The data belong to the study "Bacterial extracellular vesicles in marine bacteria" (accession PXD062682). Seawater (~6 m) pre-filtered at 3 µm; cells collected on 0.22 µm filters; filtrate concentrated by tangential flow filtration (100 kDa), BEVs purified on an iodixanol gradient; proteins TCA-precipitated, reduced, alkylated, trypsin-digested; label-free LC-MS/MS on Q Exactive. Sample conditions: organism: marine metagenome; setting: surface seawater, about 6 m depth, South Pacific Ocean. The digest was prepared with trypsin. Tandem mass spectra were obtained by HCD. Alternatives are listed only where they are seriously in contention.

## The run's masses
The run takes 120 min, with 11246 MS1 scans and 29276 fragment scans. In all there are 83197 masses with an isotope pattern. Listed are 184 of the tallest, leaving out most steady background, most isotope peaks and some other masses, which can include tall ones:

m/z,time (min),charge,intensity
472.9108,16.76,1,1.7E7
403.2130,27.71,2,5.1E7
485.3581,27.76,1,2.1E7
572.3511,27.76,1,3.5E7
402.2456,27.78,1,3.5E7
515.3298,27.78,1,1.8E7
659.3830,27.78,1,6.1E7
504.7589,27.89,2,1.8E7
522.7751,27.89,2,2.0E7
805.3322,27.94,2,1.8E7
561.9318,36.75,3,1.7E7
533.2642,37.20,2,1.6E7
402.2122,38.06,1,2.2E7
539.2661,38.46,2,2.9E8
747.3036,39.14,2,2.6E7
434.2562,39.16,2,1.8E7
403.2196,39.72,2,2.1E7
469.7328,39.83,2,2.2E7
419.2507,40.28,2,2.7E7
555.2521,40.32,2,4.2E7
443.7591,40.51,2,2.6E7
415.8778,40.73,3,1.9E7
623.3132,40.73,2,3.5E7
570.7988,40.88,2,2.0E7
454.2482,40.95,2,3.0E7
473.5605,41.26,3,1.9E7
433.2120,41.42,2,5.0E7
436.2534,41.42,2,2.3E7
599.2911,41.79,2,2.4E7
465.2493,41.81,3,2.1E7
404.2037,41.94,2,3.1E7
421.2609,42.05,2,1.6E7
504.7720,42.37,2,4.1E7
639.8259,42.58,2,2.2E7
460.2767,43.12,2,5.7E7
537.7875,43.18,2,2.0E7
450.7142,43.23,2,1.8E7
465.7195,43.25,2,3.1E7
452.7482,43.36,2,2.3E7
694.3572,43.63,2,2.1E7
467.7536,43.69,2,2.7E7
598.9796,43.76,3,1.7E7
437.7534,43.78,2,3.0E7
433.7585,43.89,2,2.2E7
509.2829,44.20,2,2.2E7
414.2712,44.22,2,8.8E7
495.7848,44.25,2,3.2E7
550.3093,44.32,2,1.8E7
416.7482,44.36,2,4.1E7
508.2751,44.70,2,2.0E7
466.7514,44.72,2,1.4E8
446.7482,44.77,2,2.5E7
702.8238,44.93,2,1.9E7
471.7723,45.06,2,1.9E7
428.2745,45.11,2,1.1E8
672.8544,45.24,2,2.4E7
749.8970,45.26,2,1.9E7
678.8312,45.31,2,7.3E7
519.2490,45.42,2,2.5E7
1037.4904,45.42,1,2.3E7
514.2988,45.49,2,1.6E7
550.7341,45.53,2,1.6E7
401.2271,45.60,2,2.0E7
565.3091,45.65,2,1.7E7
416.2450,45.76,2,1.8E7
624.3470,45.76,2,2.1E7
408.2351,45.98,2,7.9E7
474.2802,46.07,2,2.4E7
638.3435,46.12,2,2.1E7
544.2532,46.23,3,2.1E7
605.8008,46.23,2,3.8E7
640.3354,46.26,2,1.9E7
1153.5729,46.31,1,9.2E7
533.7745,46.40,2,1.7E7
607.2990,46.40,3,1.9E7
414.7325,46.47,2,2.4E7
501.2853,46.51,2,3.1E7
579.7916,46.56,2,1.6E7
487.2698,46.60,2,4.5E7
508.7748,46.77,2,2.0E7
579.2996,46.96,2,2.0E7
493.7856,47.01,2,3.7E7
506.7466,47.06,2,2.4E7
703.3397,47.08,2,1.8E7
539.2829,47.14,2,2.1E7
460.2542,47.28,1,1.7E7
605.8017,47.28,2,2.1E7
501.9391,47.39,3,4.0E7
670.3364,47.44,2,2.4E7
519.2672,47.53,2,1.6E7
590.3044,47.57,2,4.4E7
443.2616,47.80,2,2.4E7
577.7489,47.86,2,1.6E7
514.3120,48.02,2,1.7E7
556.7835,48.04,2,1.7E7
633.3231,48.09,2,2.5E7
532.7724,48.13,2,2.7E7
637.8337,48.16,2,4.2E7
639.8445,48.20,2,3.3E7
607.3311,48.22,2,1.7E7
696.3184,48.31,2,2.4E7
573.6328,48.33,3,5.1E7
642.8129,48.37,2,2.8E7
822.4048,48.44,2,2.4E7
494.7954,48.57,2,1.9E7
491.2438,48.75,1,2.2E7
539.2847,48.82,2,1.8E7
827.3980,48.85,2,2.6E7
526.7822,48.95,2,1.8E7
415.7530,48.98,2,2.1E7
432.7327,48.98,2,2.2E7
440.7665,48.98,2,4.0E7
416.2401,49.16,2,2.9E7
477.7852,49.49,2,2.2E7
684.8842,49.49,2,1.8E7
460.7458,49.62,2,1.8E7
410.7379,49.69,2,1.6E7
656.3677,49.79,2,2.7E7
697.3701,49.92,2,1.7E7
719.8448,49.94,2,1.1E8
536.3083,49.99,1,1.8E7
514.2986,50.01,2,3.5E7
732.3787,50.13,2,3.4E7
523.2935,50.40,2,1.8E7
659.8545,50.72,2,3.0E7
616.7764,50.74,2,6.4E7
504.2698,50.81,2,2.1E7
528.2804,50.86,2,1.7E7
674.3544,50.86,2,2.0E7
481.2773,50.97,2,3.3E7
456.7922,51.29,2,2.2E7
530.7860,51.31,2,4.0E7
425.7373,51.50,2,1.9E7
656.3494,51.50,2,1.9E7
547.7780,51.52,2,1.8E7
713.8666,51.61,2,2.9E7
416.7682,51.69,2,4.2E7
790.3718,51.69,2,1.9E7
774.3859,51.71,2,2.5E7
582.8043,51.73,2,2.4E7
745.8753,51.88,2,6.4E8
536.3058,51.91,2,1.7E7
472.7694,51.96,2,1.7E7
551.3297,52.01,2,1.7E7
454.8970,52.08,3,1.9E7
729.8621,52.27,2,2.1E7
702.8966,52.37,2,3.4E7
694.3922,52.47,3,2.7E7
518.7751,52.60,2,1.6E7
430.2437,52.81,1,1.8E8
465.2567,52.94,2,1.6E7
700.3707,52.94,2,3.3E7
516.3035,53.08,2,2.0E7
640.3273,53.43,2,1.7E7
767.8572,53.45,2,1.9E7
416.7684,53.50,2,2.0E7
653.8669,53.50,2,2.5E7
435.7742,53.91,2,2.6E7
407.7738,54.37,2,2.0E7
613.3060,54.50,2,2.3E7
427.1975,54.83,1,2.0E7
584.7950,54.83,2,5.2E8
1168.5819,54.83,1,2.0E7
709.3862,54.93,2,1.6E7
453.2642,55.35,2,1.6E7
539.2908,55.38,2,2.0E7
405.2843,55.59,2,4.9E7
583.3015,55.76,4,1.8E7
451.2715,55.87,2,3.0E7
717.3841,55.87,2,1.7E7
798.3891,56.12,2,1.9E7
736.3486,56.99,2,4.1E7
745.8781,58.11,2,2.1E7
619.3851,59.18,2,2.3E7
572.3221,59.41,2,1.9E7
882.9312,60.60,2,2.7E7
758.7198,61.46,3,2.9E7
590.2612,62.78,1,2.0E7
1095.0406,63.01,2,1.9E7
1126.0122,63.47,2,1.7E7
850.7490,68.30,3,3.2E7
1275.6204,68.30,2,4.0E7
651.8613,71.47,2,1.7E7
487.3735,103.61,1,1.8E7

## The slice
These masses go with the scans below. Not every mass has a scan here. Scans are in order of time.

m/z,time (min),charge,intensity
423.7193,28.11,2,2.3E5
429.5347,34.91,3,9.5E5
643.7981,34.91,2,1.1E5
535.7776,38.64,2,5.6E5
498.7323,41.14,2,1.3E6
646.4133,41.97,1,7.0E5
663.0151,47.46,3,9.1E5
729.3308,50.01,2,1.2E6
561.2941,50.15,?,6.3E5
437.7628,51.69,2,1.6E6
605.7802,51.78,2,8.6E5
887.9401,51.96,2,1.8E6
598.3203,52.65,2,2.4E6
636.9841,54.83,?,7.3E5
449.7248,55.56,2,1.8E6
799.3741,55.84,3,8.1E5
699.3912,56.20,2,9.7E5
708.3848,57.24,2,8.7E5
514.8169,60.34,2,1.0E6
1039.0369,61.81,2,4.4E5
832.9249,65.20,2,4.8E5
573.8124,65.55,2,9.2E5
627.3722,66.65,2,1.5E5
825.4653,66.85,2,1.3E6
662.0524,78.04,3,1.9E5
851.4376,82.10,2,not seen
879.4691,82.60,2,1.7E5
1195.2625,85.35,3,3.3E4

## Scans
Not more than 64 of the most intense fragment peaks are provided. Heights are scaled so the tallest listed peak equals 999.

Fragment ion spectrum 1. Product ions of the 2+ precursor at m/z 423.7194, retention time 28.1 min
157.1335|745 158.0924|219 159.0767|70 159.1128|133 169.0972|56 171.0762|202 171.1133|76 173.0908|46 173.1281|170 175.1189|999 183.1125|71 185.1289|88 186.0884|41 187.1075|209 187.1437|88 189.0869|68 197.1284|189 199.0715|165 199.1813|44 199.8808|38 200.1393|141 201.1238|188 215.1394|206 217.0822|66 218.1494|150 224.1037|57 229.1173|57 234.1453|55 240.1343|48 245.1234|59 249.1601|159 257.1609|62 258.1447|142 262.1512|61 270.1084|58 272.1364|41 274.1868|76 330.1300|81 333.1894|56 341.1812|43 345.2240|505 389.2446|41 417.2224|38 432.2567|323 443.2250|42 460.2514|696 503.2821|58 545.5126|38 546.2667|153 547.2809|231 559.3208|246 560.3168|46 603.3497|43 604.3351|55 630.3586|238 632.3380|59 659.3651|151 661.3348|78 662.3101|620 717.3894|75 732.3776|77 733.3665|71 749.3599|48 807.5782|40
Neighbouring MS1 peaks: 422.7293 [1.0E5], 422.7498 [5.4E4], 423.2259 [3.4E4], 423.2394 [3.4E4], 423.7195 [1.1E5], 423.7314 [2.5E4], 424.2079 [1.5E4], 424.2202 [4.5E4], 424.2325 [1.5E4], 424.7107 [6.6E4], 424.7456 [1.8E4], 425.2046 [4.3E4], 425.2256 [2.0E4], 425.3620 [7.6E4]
Peptide candidates:
- ESAVDAVR, 0.99
Peak assignments:
y1: 175.1189
y2: 274.1868
y3: 345.2240
y4: 460.2514
y5: 559.3208
y6: 630.3586
y7: 717.3894
b2: 217.0822
y1-NH3: 158.0924
y2-NH3: 257.1609
y4-NH3: 443.2250
b2-H2O: 199.0715
b3-H2O: 270.1084
a2: 189.0869
internal SAV-H2O: 240.1343
internal SAV: 258.1447

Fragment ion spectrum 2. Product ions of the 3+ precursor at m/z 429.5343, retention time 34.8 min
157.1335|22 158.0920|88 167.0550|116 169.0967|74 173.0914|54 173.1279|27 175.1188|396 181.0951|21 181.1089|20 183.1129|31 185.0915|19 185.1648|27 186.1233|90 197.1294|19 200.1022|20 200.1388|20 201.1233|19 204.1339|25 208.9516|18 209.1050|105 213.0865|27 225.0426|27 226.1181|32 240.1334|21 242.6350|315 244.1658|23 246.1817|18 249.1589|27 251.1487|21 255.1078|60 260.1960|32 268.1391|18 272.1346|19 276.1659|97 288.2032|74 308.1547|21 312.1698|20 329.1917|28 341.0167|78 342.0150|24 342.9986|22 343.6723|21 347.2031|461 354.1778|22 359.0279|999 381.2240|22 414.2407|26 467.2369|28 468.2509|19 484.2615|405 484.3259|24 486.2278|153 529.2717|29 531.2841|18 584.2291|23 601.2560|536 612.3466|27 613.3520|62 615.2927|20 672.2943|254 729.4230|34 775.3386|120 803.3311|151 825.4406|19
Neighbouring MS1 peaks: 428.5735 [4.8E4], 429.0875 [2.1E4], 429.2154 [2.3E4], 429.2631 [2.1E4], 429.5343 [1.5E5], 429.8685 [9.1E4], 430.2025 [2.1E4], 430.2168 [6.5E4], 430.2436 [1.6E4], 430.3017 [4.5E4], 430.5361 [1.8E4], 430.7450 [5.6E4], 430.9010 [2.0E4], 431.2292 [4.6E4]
Peptide candidates:
- DRVDDAMHATR, 0.99
Peak assignments:
y1: 175.1188
y2: 276.1659
y3: 347.2031
y4: 484.2615
y4²⁺: 242.6350
y5²⁺: 308.1547
y6²⁺: 343.6723
b2: 272.1346
b4: 486.2278
b5: 601.2560
b6: 672.2943
b7: 803.3311
y1-NH3: 158.0920
y3-H2O: 329.1917
y4-NH3: 467.2369
b2-NH3: 255.1078
b3-NH3: 354.1778
b5-NH3: 584.2291
a7: 775.3386
internal AT: 173.0914
internal HA-CO: 181.1089
internal HA: 209.1050

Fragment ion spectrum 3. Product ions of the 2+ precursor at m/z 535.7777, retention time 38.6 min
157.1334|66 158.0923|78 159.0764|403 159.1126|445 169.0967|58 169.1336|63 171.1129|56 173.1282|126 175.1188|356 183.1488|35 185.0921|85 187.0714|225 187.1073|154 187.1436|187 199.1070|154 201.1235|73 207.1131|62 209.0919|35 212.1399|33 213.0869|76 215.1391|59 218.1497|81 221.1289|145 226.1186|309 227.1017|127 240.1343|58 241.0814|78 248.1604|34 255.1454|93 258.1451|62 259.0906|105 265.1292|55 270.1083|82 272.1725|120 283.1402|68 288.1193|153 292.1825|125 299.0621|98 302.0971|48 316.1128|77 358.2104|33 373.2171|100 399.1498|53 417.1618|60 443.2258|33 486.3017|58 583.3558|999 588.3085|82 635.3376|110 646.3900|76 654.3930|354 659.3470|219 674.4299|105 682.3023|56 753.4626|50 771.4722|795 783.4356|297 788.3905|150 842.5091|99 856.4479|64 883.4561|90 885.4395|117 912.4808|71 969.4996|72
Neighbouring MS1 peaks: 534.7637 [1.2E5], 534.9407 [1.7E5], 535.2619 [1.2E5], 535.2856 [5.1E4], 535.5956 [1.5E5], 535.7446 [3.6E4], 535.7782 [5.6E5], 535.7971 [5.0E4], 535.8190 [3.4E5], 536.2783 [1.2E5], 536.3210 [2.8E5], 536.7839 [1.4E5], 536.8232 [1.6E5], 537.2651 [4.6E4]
Peptide candidates:
- TGEEAPITPR, 0.99
Peak assignments:
y1: 175.1188
y2: 272.1725
y3: 373.2171
y4: 486.3017
y5: 583.3558
y5²⁺: 292.1825
y6: 654.3930
y7: 783.4356
y8: 912.4808
y9: 969.4996
b2: 159.0764
b3: 288.1193
b4: 417.1618
y1-NH3: 158.0923
y2-NH3: 255.1454
b3-H2O: 270.1083
b4-H2O: 399.1498
internal GEE: 316.1128

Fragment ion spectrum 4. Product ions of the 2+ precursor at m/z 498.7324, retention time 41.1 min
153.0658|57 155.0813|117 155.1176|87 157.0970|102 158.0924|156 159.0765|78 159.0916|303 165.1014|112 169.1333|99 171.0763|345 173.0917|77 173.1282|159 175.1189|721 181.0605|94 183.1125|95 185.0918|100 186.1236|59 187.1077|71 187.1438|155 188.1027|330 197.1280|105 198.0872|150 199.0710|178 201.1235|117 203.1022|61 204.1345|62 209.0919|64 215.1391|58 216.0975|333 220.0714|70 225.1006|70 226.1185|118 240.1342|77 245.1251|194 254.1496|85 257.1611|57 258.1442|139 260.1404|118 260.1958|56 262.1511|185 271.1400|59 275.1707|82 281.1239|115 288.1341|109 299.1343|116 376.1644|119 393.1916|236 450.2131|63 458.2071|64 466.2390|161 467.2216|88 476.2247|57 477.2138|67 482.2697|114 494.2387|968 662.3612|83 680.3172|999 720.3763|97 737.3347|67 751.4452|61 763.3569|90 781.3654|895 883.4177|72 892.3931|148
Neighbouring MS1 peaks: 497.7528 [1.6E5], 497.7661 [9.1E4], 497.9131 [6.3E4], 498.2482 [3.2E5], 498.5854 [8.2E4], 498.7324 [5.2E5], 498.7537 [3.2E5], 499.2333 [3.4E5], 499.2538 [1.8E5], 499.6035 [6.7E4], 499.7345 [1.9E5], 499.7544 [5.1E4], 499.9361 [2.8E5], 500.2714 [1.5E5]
Peptide candidates:
- NTTWTMSR, 0.99
Peak assignments:
y1: 175.1189
y2: 262.1511
y3: 393.1916
y4: 494.2387
y5: 680.3172
y6: 781.3654
b2: 216.0975
y1-NH3: 158.0924
y2-NH3: 245.1251
y3-NH3: 376.1644
y4-H2O: 476.2247
y4-NH3: 477.2138
y6-H2O: 763.3569
b2-H2O: 198.0872
b2-NH3: 199.0710
b3-H2O: 299.1343
a2: 188.1027
internal TT-H2O: 185.0918
internal TT: 203.1022
internal TW-CO: 260.1404
internal TW: 288.1341
imm W: 159.0916

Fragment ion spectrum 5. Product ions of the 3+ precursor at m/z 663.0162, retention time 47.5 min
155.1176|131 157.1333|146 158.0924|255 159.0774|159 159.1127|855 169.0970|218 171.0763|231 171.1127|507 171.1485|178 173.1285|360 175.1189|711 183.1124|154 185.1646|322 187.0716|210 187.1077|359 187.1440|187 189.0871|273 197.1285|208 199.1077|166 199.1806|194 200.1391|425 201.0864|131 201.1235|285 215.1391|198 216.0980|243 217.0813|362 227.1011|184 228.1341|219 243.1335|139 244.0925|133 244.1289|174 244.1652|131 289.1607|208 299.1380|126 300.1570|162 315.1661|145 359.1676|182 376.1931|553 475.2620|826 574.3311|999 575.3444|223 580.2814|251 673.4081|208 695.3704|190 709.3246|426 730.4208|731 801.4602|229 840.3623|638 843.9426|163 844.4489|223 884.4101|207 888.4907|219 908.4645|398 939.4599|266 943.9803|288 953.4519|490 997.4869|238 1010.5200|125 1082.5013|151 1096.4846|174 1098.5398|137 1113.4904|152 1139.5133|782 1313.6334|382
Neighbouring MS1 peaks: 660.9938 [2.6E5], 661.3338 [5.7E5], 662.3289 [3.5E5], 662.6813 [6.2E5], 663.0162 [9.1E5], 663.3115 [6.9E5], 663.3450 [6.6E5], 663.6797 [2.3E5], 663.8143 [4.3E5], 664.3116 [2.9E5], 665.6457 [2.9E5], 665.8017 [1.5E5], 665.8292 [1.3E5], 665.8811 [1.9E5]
Peptide candidates:
- VAESDRPELTSAGVVVSGGR selected as M+1, 0.99
Peak assignments:
y1: 175.1189
y3: 289.1607
y4: 376.1931
y5: 475.2620
y6: 574.3311
y8: 730.4208
y9: 801.4602
y10: 888.4907
y17²⁺: 843.9426
y18²⁺: 908.4645
y19²⁺: 943.9803
b2: 171.1127
b3: 300.1570
b8: 884.4101
b9: 997.4869
b10: 1098.5398
b13: 1313.6334
y1-NH3: 158.0924
y4-NH3: 359.1676
internal SA: 159.0774
internal VS-CO: 159.1127
internal VS-H2O: 169.0970
internal TS-H2O: 171.0763
internal VS: 187.1077
internal LT-CO: 187.1440
internal TS: 189.0871
internal LT-H2O: 197.1285
internal PE-CO: 199.1077
internal AE: 201.0864
internal LT: 215.1391
internal SAG: 216.0980
internal ES: 217.0813
internal PE: 227.1011
internal AGV: 228.1341
internal EL: 243.1335
internal VSG: 244.1289
internal SAGV: 315.1661
y17²⁺ 13C: 844.4489

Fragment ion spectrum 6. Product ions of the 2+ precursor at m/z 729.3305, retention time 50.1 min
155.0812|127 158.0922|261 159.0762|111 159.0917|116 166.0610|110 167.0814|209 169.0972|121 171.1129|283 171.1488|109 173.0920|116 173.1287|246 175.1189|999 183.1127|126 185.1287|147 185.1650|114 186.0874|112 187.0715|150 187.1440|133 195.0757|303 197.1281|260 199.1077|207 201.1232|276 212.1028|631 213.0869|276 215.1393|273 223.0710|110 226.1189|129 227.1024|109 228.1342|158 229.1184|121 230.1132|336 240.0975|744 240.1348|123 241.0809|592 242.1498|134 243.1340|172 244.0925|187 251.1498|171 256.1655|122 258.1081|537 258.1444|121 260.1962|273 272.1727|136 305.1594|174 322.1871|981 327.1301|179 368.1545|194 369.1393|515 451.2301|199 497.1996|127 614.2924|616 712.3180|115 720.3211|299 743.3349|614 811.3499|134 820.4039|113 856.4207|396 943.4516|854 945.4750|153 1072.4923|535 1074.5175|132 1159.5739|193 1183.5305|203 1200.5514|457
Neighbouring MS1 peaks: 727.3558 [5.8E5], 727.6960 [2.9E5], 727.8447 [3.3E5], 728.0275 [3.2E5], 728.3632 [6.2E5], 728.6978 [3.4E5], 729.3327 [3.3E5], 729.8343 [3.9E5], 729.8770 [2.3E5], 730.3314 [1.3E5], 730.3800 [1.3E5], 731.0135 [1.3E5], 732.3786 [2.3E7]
Peptide candidates:
- QEQESLEYEFR, 0.99
Peak assignments:
y1: 175.1189
y2: 322.1871
y3: 451.2301
y4: 614.2924
y5: 743.3349
y6: 856.4207
y7: 943.4516
y8: 1072.4923
y9: 1200.5514
b2: 258.1081
y1-NH3: 158.0922
y2-NH3: 305.1594
y9-NH3: 1183.5305
b2-H2O: 240.0975
b2-NH3: 241.0809
b3-H2O: 368.1545
b3-NH3: 369.1393
b4-H2O: 497.1996
a2: 230.1132
precursor-H2O²⁺: 720.3211
internal SL-CO: 173.1287
internal SL-H2O: 183.1127
internal SL: 201.1232
internal LE-CO: 215.1393
internal LE: 243.1340

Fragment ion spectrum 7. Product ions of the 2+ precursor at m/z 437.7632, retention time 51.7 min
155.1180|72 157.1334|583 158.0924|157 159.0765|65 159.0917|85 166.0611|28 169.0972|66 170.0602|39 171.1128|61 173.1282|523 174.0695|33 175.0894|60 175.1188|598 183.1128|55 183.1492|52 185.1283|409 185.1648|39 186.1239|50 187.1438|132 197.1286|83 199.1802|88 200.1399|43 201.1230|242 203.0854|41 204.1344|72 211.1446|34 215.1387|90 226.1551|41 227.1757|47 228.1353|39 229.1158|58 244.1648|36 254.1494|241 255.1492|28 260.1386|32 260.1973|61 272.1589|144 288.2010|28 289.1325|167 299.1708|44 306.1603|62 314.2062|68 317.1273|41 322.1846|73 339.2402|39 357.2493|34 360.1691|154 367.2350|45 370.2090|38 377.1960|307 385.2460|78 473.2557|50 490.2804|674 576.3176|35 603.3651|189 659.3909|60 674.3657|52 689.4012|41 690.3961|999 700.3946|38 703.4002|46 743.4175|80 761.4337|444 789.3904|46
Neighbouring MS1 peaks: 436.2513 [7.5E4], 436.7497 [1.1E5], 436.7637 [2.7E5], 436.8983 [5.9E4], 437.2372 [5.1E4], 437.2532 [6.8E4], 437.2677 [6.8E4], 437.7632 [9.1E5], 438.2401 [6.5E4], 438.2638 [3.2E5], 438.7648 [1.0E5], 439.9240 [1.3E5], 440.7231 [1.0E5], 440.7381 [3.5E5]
Peptide candidates:
- LASIIAMR, 0.99
Peak assignments:
y1: 175.1188
y2: 306.1603
y3: 377.1960
y4: 490.2804
y5: 603.3651
y6: 690.3961
y7: 761.4337
b2: 185.1283
b3: 272.1589
b4: 385.2460
y1-NH3: 158.0924
y2-NH3: 289.1325
y3-NH3: 360.1691
y4-NH3: 473.2557
y7-H2O: 743.4175
b3-H2O: 254.1494
b4-H2O: 367.2350
a2: 157.1334
a3: 244.1648
a4: 357.2493
internal AS: 159.0765
internal SI-CO: 173.1282
internal AM-CO: 175.0894
internal SI-H2O: 183.1128
internal II-CO: 199.1802
internal SI: 201.1230
internal AM: 203.0854
internal II: 227.1757
internal SII: 314.2062

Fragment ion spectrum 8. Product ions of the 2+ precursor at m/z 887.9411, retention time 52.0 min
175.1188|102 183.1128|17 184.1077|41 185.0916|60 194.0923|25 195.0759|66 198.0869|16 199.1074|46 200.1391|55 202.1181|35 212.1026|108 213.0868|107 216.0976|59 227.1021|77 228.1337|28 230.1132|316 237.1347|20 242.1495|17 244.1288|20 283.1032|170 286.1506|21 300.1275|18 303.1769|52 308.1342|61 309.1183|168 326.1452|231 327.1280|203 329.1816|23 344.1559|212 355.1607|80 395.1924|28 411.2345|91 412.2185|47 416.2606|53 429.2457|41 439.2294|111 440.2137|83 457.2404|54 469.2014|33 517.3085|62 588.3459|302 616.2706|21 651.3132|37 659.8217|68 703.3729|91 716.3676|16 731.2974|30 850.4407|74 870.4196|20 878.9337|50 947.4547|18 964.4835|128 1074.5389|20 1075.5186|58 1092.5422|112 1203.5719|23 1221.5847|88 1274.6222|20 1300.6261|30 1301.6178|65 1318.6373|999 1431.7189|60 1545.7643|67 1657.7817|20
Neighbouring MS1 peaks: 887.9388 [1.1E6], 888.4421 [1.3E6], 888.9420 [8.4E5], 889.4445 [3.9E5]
Peptide candidates:
- QTNLPEQNFDATLQR, 0.99
Peak assignments:
y1: 175.1188
y2: 303.1769
y3: 416.2606
y4: 517.3085
y5: 588.3459
y6: 703.3729
y7: 850.4407
y8: 964.4835
y9: 1092.5422
y10: 1221.5847
y11: 1318.6373
y11²⁺: 659.8217
y12: 1431.7189
y12²⁺: 716.3676
y13: 1545.7643
b2: 230.1132
b3: 344.1559
b4: 457.2404
y2-NH3: 286.1506
y8-NH3: 947.4547
y9-H2O: 1074.5389
y9-NH3: 1075.5186
y10-H2O: 1203.5719
y11-H2O: 1300.6261
y11-NH3: 1301.6178
y11-NH3²⁺: 651.3132
b2-H2O: 212.1026
b2-NH3: 213.0868
b3-H2O: 326.1452
b3-NH3: 327.1280
b4-H2O: 439.2294
b4-NH3: 440.2137
a2: 202.1181
a4: 429.2457
precursor-H2O²⁺: 878.9337
internal TN-H2O: 198.0869
internal PE-CO: 199.1074
internal NL-CO: 200.1391
internal TN: 216.0976
internal PE: 227.1021
internal NL: 228.1337
internal LQ: 242.1495
internal TNL: 329.1816
internal PEQ: 355.1607
internal PEQN: 469.2014
internal PEQNF: 616.2706
internal PEQNFD: 731.2974

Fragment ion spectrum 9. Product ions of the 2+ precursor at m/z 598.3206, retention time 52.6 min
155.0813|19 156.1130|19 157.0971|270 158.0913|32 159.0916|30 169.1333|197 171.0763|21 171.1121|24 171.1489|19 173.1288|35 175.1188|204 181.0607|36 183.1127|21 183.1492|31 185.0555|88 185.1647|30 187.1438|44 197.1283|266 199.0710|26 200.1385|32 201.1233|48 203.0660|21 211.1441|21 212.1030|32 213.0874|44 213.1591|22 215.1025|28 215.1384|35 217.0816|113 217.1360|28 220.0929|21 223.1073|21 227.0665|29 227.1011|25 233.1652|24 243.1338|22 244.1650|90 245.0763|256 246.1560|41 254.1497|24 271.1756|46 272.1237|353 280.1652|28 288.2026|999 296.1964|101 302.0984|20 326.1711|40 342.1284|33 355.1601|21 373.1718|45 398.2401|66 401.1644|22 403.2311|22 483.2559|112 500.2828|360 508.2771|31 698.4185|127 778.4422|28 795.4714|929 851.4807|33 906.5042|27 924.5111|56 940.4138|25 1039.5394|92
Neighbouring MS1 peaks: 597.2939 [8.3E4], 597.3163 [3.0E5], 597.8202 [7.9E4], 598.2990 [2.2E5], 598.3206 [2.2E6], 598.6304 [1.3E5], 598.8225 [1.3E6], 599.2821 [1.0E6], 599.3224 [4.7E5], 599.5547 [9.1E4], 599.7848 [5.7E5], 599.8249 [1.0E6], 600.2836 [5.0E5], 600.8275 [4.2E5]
Peptide candidates:
- GVDEPVVPDIR, 0.99
Peak assignments:
y1: 175.1188
y2: 288.2026
y3: 403.2311
y4: 500.2828
y6: 698.4185
y7: 795.4714
y7²⁺: 398.2401
y8: 924.5111
y9: 1039.5394
b2: 157.0971
b3: 272.1237
b4: 401.1644
y1-NH3: 158.0913
y2-NH3: 271.1756
y4-NH3: 483.2559
y7-NH3: 778.4422
y8-H2O: 906.5042
a4: 373.1718
internal PV-CO: 169.1333
internal PV: 197.1283
internal PD: 213.0874
internal VD: 215.1025
internal DE-CO: 217.0816
internal DE-H2O: 227.0665
internal EP: 227.1011
internal DE: 245.0763
internal PVV: 296.1964
internal EPV: 326.1711
internal DEP: 342.1284
internal PVVPD: 508.2771

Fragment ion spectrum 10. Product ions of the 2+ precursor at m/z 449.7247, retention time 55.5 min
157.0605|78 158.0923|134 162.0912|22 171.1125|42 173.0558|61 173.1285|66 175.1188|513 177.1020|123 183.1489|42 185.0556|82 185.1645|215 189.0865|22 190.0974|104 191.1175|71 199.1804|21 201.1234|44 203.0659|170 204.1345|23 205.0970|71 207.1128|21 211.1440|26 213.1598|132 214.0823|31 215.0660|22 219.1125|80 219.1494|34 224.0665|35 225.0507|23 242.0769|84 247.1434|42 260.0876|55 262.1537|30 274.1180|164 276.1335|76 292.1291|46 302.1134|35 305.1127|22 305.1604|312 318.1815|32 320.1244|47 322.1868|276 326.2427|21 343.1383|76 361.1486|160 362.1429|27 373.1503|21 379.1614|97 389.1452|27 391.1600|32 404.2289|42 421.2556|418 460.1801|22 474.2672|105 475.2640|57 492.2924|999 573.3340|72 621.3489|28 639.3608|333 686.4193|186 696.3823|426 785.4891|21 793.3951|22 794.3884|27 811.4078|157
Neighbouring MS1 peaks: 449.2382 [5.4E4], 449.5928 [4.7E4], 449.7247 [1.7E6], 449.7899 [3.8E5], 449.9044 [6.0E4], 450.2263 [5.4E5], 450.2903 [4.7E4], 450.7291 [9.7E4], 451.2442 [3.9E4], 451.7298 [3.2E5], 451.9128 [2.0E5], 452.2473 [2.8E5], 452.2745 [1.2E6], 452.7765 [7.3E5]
Peptide candidates:
- SDGFGFLR, 0.95
Peak assignments:
y1: 175.1188
y4: 492.2924
y5: 639.3608
y6: 696.3823
y7: 811.4078
b2: 203.0659
b3: 260.0876
y1-NH3: 158.0923
y4-NH3: 475.2640
y7-H2O: 793.3951
y7-NH3: 794.3884
b2-H2O: 185.0556
b3-H2O: 242.0769
b4-H2O: 389.1452
internal DG: 173.0558
internal GF-CO: 177.1020
internal GF: 205.0970
internal GFL: 318.1815
internal DGF: 320.1244

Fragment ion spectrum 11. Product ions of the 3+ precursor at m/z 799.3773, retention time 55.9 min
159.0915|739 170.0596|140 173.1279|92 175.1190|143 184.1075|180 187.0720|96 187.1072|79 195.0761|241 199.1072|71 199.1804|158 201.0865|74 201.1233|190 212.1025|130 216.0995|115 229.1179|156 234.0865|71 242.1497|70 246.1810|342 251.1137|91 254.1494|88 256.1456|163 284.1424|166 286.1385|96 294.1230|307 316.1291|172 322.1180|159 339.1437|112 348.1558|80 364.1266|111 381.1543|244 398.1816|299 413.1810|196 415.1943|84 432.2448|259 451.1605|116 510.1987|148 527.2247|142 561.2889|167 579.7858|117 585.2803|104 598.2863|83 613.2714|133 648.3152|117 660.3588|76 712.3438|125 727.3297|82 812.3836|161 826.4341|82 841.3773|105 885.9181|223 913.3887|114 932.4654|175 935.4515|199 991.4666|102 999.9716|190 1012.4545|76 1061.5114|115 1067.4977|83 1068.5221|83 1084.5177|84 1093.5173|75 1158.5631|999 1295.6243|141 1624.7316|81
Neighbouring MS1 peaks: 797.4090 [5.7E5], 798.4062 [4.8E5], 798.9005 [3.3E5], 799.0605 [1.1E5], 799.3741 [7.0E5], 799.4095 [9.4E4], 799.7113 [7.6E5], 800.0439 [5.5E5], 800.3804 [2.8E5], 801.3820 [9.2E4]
Peptide candidates:
- NPWEVFAEQHPEGSQVEGEVK, 0.99
Peak assignments:
y2: 246.1810
y4: 432.2448
y5: 561.2889
y6: 660.3588
y9: 932.4654
y10: 1061.5114
y11: 1158.5631
y11²⁺: 579.7858
y12: 1295.6243
y12²⁺: 648.3152
y13²⁺: 712.3438
y15²⁺: 812.3836
y16²⁺: 885.9181
y17²⁺: 935.4515
y18²⁺: 999.9716
b2: 212.1025
b3: 398.1816
b4: 527.2247
y18-NH3²⁺: 991.4666
b2-NH3: 195.0761
b3-NH3: 381.1543
b4-NH3: 510.1987
a2: 184.1075
internal EG: 187.0720
internal AE: 201.0865
internal EV-CO: 201.1233
internal SQ: 216.0995
internal EV: 229.1179
internal VEG: 286.1385
internal WE: 316.1291
internal FAE: 348.1558
internal PWE: 413.1810
internal WEV: 415.1943
internal PEGSQV: 598.2863
imm W: 159.0915

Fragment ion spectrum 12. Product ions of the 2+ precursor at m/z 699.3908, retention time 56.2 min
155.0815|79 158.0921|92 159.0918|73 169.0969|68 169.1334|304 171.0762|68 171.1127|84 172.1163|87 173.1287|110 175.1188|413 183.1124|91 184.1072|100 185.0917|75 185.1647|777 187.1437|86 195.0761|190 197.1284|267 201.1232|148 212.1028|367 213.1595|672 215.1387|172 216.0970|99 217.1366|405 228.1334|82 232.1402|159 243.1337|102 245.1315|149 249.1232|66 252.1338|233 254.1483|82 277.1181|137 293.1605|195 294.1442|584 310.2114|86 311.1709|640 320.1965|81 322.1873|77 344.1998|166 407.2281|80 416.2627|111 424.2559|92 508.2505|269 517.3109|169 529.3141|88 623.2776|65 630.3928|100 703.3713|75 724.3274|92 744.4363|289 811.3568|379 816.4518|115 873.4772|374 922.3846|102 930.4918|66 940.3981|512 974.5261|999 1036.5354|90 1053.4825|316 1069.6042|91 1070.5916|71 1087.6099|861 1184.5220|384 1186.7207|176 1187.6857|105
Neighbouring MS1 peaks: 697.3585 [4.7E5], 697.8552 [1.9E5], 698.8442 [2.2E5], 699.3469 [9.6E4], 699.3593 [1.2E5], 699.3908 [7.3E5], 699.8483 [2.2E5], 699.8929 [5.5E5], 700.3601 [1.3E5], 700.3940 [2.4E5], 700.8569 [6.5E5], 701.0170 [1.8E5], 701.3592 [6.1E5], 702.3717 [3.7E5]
Peptide candidates:
- NPVLTENITGLAR, 0.50
- NPVLTENLTGLAR, 0.50
These differ only by I and L, which have the same mass.
Peak assignments for the first candidate:
y1: 175.1188
y4: 416.2627
y5: 517.3109
y6: 630.3928
y7: 744.4363
y8: 873.4772
y9: 974.5261
y10: 1087.6099
b2: 212.1028
b3: 311.1709
b4: 424.2559
y1-NH3: 158.0921
y10-H2O: 1069.6042
y10-NH3: 1070.5916
b2-NH3: 195.0761
b3-H2O: 293.1605
b3-NH3: 294.1442
b4-NH3: 407.2281
a2: 184.1072
internal PV-CO: 169.1334
internal GL: 171.1127
internal VL-CO: 185.1647
internal LT-CO: 187.1437
internal PV: 197.1284
internal VL: 213.1595
internal LT: 215.1387
internal NI: 228.1334
internal PVL: 310.2114

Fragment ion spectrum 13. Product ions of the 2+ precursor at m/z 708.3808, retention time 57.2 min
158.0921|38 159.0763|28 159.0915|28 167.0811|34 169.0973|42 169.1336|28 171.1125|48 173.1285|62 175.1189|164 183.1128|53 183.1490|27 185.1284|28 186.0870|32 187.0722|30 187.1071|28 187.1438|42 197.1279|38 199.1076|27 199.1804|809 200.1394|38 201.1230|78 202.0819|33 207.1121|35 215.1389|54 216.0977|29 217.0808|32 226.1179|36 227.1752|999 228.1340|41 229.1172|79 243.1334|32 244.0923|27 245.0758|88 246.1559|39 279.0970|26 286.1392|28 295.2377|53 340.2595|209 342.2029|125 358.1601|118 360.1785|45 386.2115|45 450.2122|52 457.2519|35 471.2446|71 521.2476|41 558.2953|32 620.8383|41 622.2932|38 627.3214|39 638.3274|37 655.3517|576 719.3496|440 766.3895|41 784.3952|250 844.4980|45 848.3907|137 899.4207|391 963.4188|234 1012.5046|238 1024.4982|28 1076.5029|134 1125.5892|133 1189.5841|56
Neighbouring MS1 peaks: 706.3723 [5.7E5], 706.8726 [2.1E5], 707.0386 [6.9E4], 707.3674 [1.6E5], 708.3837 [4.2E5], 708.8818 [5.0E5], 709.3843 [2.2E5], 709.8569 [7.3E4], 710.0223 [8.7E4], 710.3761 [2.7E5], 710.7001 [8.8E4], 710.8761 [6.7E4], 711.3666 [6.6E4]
Peptide candidates:
- LLLLDEPTAGM[+15.9949]AR, 0.99
Peak assignments:
y1: 175.1189
y2: 246.1559
y4: 450.2122
y5: 521.2476
y6: 622.2932
y7: 719.3496
y7²⁺: 360.1785
y8: 848.3907
y9: 963.4188
y10: 1076.5029
y11: 1189.5841
b2: 227.1752
b3: 340.2595
y1-NH3: 158.0921
y4-CH4SO: 386.2115
y5-CH4SO: 457.2519
y6-CH4SO: 558.2953
y7-CH4SO: 655.3517
y8-CH4SO: 784.3952
y9-CH4SO: 899.4207
y10-CH4SO: 1012.5046
y11-CH4SO: 1125.5892
a2: 199.1804
internal PT-CO: 171.1125
internal PT: 199.1076
internal LD-CO: 201.1230
internal DE-CO: 217.0808
internal LD: 229.1172
internal DE: 245.0758
internal LLD: 342.2029
internal LDE: 358.1601
internal LLDE: 471.2446

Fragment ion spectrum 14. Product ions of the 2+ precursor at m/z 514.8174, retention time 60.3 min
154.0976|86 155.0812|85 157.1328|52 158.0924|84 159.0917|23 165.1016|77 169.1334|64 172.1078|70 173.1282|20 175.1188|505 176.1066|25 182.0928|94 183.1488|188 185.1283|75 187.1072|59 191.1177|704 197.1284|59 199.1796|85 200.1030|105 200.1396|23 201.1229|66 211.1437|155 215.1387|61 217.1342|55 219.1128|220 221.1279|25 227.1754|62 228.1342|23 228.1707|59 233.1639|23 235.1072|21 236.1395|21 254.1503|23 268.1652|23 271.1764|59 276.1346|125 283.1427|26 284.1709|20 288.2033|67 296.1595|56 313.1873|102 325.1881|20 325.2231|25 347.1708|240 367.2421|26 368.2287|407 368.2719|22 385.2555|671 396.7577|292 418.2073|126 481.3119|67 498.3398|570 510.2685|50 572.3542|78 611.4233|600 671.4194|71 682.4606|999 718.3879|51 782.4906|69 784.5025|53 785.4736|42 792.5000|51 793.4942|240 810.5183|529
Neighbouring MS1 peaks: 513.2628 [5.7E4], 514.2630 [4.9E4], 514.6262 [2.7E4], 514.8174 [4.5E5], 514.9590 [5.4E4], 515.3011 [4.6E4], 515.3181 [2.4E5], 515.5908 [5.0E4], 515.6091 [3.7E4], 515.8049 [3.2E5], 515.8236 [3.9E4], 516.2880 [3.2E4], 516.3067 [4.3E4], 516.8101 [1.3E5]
Peptide candidates:
- AFQAILPLR, 0.99
Peak assignments:
y1: 175.1188
y2: 288.2033
y3: 385.2555
y4: 498.3398
y5: 611.4233
y6: 682.4606
y7: 810.5183
b2: 219.1128
b3: 347.1708
b4: 418.2073
y1-NH3: 158.0924
y2-NH3: 271.1764
y3-H2O: 367.2421
y3-NH3: 368.2287
y4-NH3: 481.3119
y7-NH3: 793.4942
a2: 191.1177
internal AI-CO: 157.1328
internal QA-CO: 172.1078
internal LP-CO: 183.1488
internal AI: 185.1283
internal IL-CO: 199.1796
internal QA: 200.1030
internal LP: 211.1437
internal IL: 227.1754
internal FQ: 276.1346
internal QAI: 313.1873

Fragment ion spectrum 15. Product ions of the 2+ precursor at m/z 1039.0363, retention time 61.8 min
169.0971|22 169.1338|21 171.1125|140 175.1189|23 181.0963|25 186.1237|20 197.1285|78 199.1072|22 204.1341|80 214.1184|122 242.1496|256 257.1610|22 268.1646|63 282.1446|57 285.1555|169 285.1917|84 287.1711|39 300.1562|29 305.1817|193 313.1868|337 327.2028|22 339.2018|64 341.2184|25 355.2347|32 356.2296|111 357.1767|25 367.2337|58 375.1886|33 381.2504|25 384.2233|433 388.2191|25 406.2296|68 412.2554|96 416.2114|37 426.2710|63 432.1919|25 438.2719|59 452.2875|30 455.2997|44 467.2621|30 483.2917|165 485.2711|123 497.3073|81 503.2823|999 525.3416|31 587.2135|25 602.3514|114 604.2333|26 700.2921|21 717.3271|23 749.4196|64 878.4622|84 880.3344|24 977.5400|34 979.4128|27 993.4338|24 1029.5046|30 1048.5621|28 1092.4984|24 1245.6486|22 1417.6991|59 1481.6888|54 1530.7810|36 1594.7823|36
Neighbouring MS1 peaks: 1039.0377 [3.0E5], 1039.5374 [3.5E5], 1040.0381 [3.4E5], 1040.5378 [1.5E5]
Peptide candidates:
- AVAAAVLGDNM[+15.9949]AVEFVPTTGK, 0.99
Peak assignments:
y2: 204.1341
y3: 305.1817
y4: 406.2296
y5: 503.2823
y6: 602.3514
y7: 749.4196
y8: 878.4622
y10: 1048.5621
y14: 1481.6888
y15: 1594.7823
b2: 171.1125
b3: 242.1496
b4: 313.1868
b5: 384.2233
b6: 483.2917
b11: 1029.5046
y2-H2O: 186.1237
y3-H2O: 287.1711
y4-H2O: 388.2191
y5-H2O: 485.2711
y12-CH4SO: 1245.6486
y14-CH4SO: 1417.6991
y15-CH4SO: 1530.7810
a4: 285.1917
a5: 356.2296
a6: 455.2997
internal VP-CO: 169.1338
internal PT-H2O: 181.0963
internal VP: 197.1285
internal PT: 199.1072
internal AAA: 214.1184
internal AVE-H2O: 282.1446
internal AVE: 300.1562
internal AVLG: 341.2184
internal AAVL: 355.2347
internal PTTG: 357.1767
internal NM[+15.9949]AV: 432.1919

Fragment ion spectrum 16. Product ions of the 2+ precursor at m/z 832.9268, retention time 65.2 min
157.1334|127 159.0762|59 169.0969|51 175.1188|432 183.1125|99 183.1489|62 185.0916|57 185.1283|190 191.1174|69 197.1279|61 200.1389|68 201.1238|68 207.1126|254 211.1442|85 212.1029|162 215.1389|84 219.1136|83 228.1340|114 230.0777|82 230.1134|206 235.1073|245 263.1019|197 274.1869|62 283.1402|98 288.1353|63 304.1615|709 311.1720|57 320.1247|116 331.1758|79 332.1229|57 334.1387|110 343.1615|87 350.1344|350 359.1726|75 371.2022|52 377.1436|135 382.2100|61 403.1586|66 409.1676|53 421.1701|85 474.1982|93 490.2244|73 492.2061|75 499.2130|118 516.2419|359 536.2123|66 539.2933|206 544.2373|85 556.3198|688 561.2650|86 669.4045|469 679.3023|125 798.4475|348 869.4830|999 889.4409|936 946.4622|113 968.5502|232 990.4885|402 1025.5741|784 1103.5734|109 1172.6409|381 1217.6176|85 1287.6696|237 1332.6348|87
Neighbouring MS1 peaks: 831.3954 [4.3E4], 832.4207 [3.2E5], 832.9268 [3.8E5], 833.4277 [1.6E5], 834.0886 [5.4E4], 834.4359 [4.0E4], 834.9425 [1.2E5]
Peptide candidates:
- VAFENLTPLYPDER selected as M+1, 0.90
Peak assignments:
y1: 175.1188
y2: 304.1615
y4: 516.2419
y5: 679.3023
y7: 889.4409
y8: 990.4885
y9: 1103.5734
y10: 1217.6176
b5: 561.2650
y4-NH3: 499.2130
b5-NH3: 544.2373

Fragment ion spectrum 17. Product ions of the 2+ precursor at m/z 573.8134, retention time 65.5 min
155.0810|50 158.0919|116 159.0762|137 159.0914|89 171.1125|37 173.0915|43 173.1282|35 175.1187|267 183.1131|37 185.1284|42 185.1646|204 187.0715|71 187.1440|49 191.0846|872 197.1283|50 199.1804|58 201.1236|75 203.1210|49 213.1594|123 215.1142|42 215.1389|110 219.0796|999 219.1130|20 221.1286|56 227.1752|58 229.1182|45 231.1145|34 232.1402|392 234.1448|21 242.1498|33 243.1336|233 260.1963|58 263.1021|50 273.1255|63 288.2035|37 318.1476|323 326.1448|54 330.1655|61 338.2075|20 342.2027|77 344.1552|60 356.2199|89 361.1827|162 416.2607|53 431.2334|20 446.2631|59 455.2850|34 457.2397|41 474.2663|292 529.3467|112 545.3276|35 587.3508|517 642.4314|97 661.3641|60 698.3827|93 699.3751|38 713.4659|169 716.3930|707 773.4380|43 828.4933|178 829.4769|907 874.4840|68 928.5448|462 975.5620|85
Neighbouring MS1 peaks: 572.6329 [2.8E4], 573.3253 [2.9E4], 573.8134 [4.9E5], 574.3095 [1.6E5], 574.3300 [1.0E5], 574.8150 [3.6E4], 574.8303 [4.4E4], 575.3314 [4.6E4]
Peptide candidates:
- SMVLEILEGR, 0.99
Peak assignments:
y1: 175.1187
y2: 232.1402
y3: 361.1827
y4: 474.2663
y5: 587.3508
y6: 716.3930
y7: 829.4769
y8: 928.5448
b2: 219.0796
b3: 318.1476
b4: 431.2334
y1-NH3: 158.0919
y2-NH3: 215.1142
y3-NH3: 344.1552
y4-NH3: 457.2397
y6-H2O: 698.3827
a2: 191.0846
internal EG-CO: 159.0762
internal VL-CO: 185.1646
internal EG: 187.0715
internal IL-CO: 199.1804
internal MV-CO: 203.1210
internal VL: 213.1594
internal LE-CO: 215.1389
internal IL: 227.1752
internal MV: 231.1145
internal LE: 243.1336
internal LEI-H2O: 338.2075
internal VLE: 342.2027
internal LEI: 356.2199
internal VLEI: 455.2850

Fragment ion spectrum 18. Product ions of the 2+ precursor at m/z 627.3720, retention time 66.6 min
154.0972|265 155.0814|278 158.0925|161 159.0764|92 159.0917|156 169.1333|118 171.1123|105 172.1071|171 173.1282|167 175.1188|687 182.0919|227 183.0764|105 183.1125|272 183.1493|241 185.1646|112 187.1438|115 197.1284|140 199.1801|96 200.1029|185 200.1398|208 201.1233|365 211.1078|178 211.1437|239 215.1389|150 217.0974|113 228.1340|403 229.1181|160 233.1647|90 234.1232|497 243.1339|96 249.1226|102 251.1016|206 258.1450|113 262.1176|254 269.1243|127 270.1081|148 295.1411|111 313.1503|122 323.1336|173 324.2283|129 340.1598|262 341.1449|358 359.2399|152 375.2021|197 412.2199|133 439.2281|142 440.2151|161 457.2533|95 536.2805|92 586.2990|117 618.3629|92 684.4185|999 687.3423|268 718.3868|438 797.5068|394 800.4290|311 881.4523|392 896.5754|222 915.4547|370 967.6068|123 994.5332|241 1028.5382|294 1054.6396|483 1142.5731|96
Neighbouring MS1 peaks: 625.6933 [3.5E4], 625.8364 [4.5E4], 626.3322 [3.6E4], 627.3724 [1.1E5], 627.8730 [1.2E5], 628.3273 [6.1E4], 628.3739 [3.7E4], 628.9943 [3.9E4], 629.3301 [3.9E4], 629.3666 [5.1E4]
Peptide candidates:
- QASAVIPLLWR, 0.99
Peak assignments:
y1: 175.1188
y5: 684.4185
y6: 797.5068
y7: 896.5754
y8: 967.6068
y9: 1054.6396
b2: 200.1029
y1-NH3: 158.0925
y3-NH3: 457.2533
b2-H2O: 182.0919
b2-NH3: 183.0764
b3-H2O: 269.1243
b3-NH3: 270.1081
b4-H2O: 340.1598
b4-NH3: 341.1449
b5-H2O: 439.2281
b5-NH3: 440.2151
a2: 172.1071
precursor-H2O²⁺: 618.3629
internal SAV: 258.1450
internal IPL: 324.2283
imm W: 159.0917

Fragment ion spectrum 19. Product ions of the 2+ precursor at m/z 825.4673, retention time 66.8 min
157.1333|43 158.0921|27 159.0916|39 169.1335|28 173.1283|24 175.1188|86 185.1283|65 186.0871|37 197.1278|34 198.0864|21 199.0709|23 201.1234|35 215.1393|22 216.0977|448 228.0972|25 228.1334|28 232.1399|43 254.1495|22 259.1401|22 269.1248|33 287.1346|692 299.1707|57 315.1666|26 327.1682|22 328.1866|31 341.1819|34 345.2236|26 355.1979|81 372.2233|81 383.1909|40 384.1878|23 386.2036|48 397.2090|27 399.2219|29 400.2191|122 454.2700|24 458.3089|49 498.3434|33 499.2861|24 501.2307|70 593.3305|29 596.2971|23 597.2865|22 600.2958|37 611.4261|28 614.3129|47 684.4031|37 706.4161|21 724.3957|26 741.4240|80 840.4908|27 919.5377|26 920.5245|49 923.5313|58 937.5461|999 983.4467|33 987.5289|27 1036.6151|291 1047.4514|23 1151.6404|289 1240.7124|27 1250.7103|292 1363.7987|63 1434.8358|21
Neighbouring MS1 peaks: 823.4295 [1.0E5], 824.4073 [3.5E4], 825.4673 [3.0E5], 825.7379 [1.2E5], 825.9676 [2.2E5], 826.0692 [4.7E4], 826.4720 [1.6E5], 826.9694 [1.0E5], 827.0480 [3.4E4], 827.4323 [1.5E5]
Peptide candidates:
- TNAIVDVPVGPELLGR, 0.99
Peak assignments:
y1: 175.1188
y2: 232.1399
y3: 345.2236
y4: 458.3089
y6: 684.4031
y7: 741.4240
y8: 840.4908
y9: 937.5461
y10: 1036.6151
y11: 1151.6404
y12: 1250.7103
y13: 1363.7987
y14: 1434.8358
b2: 216.0977
b3: 287.1346
b4: 400.2191
b5: 499.2861
b6: 614.3129
y1-NH3: 158.0921
y7-NH3: 724.3957
y9-H2O: 919.5377
y9-NH3: 920.5245
b2-H2O: 198.0864
b2-NH3: 199.0709
b3-H2O: 269.1248
b4-NH3: 383.1909
b6-H2O: 596.2971
b6-NH3: 597.2865
a3: 259.1401
a4: 372.2233
internal AI-CO: 157.1333
internal VP-CO: 169.1335
internal AI: 185.1283
internal NA: 186.0871
internal VP: 197.1278
internal PVG: 254.1495
internal NAI: 299.1707
internal IVD: 328.1866
internal GPEL: 397.2090
internal AIVD: 399.2219
internal PVGPEL: 593.3305

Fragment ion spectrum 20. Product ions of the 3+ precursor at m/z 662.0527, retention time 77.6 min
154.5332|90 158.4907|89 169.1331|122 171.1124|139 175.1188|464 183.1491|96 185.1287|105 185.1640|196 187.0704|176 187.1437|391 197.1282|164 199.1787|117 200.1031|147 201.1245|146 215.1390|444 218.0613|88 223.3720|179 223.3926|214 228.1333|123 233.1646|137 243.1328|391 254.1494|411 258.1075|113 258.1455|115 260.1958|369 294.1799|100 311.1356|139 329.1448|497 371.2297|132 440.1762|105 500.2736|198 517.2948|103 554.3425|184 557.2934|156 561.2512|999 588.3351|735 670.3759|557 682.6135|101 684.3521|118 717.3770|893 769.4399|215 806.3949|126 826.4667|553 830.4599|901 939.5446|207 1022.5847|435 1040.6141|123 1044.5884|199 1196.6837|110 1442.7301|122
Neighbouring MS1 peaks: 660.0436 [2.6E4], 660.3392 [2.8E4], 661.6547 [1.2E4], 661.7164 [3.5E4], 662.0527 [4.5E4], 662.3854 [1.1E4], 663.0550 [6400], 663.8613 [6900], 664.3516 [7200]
Peptide candidates:
- KLAEDIVGLTLLEAQELK selected as M+1, 0.99
Peak assignments:
y2: 260.1958
y4: 517.2948
y5: 588.3351
y6: 717.3770
y7: 830.4599
y9: 1044.5884
b5: 557.2934
b6: 670.3759
b7: 769.4399
b8: 826.4667
b9: 939.5446
y3-H2O: 371.2297
y4-NH3: 500.2736
y11-H2O: 1196.6837
b10-H2O: 1022.5847
internal GL: 171.1124
internal LA: 185.1287
internal LT-CO: 187.1437
internal LT-H2O: 197.1282
internal AQ: 200.1031
internal LT: 215.1390
internal LE: 243.1328
internal QE: 258.1075
internal EAQ-H2O: 311.1356
internal EAQ: 329.1448

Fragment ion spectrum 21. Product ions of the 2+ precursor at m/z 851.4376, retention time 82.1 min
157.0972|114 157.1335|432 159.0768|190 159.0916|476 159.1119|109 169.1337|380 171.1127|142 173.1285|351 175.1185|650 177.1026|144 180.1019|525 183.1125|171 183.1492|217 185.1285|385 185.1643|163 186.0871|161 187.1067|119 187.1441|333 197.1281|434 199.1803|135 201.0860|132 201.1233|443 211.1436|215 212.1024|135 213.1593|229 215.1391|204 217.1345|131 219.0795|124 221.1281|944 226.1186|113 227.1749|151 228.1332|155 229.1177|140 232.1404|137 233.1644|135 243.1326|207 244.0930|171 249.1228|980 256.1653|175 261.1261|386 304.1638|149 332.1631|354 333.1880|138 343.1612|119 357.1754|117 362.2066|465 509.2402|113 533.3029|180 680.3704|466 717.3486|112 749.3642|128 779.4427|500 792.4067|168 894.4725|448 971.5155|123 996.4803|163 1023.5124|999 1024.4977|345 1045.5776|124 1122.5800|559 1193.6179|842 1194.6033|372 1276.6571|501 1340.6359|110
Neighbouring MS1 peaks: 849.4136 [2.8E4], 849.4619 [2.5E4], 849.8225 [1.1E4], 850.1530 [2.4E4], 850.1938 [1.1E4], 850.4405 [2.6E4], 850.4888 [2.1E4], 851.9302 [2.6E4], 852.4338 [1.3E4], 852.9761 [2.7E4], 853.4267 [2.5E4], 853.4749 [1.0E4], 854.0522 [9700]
Peptide candidates:
- TFLM[+15.9949]AVEDVFSITGR, 0.90
Peak assignments:
y1: 175.1185
y2: 232.1404
y3: 333.1880
y5: 533.3029
y6: 680.3704
y7: 779.4427
y8: 894.4725
y9: 1023.5124
y10: 1122.5800
y11: 1193.6179
y12: 1340.6359
b2: 249.1228
b3: 362.2066
b4: 509.2402
y12-CH4SO: 1276.6571
a2: 221.1281
internal TG: 159.0768
internal AV: 171.1127
internal SI-CO: 173.1285
internal SI-H2O: 183.1125
internal IT-CO: 187.1441
internal IT-H2O: 197.1281
internal SI: 201.1233
internal IT: 215.1391
internal M[+15.9949]A: 219.0795
internal VE: 229.1177
internal LM[+15.9949]: 261.1261
internal LM[+15.9949]A: 332.1631

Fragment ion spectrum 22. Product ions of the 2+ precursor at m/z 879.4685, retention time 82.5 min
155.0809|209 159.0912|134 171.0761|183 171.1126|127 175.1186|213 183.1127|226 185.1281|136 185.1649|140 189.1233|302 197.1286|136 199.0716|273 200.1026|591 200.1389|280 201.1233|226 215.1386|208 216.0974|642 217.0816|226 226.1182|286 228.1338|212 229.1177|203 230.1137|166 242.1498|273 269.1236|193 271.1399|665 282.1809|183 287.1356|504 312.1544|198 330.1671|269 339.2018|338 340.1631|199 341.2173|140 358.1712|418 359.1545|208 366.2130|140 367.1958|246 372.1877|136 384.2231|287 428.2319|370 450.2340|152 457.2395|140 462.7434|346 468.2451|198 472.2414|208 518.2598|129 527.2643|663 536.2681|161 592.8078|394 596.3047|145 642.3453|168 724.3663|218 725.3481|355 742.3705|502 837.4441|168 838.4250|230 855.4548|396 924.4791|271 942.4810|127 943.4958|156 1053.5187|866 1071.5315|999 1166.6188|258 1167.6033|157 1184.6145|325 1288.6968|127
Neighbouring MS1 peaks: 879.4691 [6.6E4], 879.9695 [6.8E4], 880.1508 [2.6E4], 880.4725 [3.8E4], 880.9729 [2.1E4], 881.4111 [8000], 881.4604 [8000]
Peptide candidates:
- QAAITQELSEIVSGAAAV, 0.99
Peak assignments:
y2: 189.1233
b2: 200.1026
b3: 271.1399
b4: 384.2231
b7: 742.3705
b8: 855.4548
b9: 942.4810
b10: 1071.5315
b11: 1184.6145
y2-H2O: 171.1126
y3-H2O: 242.1498
y6-H2O: 457.2395
b4-H2O: 366.2130
b4-NH3: 367.1958
b5-NH3: 468.2451
b6-NH3: 596.3047
b7-H2O: 724.3663
b7-NH3: 725.3481
b8-H2O: 837.4441
b8-NH3: 838.4250
b9-H2O: 924.4791
b10-H2O: 1053.5187
internal LS-H2O: 183.1127
internal AI: 185.1281
internal IT-H2O: 197.1286
internal SE-H2O: 199.0716
internal LS: 201.1233
internal IT: 215.1386
internal SGA: 216.0974
internal SE: 217.0816
internal TQ: 230.1137
internal SGAA: 287.1356
internal ELS-H2O: 312.1544
internal ELS: 330.1671
internal TQE: 359.1545
internal ITQE: 472.2414

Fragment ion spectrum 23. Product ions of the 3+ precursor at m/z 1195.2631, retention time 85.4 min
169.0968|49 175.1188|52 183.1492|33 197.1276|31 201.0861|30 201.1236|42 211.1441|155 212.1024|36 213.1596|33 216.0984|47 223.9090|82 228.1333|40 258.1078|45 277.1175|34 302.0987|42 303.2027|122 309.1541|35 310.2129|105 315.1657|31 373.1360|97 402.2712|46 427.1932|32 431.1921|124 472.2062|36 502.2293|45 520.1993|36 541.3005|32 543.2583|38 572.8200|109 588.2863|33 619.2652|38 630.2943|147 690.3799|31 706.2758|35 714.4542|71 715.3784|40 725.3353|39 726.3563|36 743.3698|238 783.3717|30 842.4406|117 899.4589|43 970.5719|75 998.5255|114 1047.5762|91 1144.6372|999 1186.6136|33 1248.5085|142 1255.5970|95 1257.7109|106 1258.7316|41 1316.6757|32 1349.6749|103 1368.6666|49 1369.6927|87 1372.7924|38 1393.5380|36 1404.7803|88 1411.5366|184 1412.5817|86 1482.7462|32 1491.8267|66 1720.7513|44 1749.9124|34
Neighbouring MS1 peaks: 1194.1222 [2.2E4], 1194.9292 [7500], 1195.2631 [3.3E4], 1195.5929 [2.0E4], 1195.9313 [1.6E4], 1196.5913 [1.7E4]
Peptide candidates:
- VDGEAFEGGAAEDYPLVLGSNSFIPGFEAQLVGVK selected as M+1, 0.90
Peak assignments:
y3: 303.2027
y4: 402.2712
y7: 714.4542
y10: 1047.5762
y11: 1144.6372
y11²⁺: 572.8200
y12: 1257.7109
y13: 1404.7803
y14: 1491.8267
y17: 1749.9124
y29²⁺: 1482.7462
b5: 472.2062
b6: 619.2652
b13: 1248.5085
b14: 1411.5366
b17: 1720.7513
y25-H2O²⁺: 1316.6757
b14-H2O: 1393.5380
internal PL-CO: 183.1492
internal EA: 201.0861
internal PL: 211.1441
internal LV: 213.1596
internal GEA: 258.1078
internal FE: 277.1175
internal DGE: 302.0987
internal PLV: 310.2129
internal DGEA: 373.1360
internal PGFE: 431.1921
internal PGFEA: 502.2293

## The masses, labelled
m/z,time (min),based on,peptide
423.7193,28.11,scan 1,ESAVDAVR
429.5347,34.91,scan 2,DRVDDAMHATR
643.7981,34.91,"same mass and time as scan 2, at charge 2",DRVDDAMHATR
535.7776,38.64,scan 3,TGEEAPITPR
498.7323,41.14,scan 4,NTTWTMSR
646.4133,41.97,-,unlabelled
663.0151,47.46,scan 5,VAESDRPELTSAGVVVSGGR selected as M+1
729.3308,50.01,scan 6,QEQESLEYEFR
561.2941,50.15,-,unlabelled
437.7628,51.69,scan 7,LASIIAMR
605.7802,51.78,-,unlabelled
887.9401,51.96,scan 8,QTNLPEQNFDATLQR
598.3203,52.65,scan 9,GVDEPVVPDIR
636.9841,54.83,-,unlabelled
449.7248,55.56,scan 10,SDGFGFLR
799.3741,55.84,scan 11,NPWEVFAEQHPEGSQVEGEVK
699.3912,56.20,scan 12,NPVLTENITGLAR (I or L uncertain)
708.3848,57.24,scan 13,LLLLDEPTAGM[+15.9949]AR
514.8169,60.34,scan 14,AFQAILPLR
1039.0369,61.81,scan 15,AVAAAVLGDNM[+15.9949]AVEFVPTTGK
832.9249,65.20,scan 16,VAFENLTPLYPDER selected as M+1
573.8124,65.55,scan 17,SMVLEILEGR
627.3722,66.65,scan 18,QASAVIPLLWR
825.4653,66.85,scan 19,TNAIVDVPVGPELLGR
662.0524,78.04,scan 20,KLAEDIVGLTLLEAQELK selected as M+1
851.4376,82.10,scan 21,TFLM[+15.9949]AVEDVFSITGR
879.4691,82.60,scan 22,QAAITQELSEIVSGAAAV
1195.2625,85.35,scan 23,VDGEAFEGGAAEDYPLVLGSNSFIPGFEAQLVGVK selected as M+1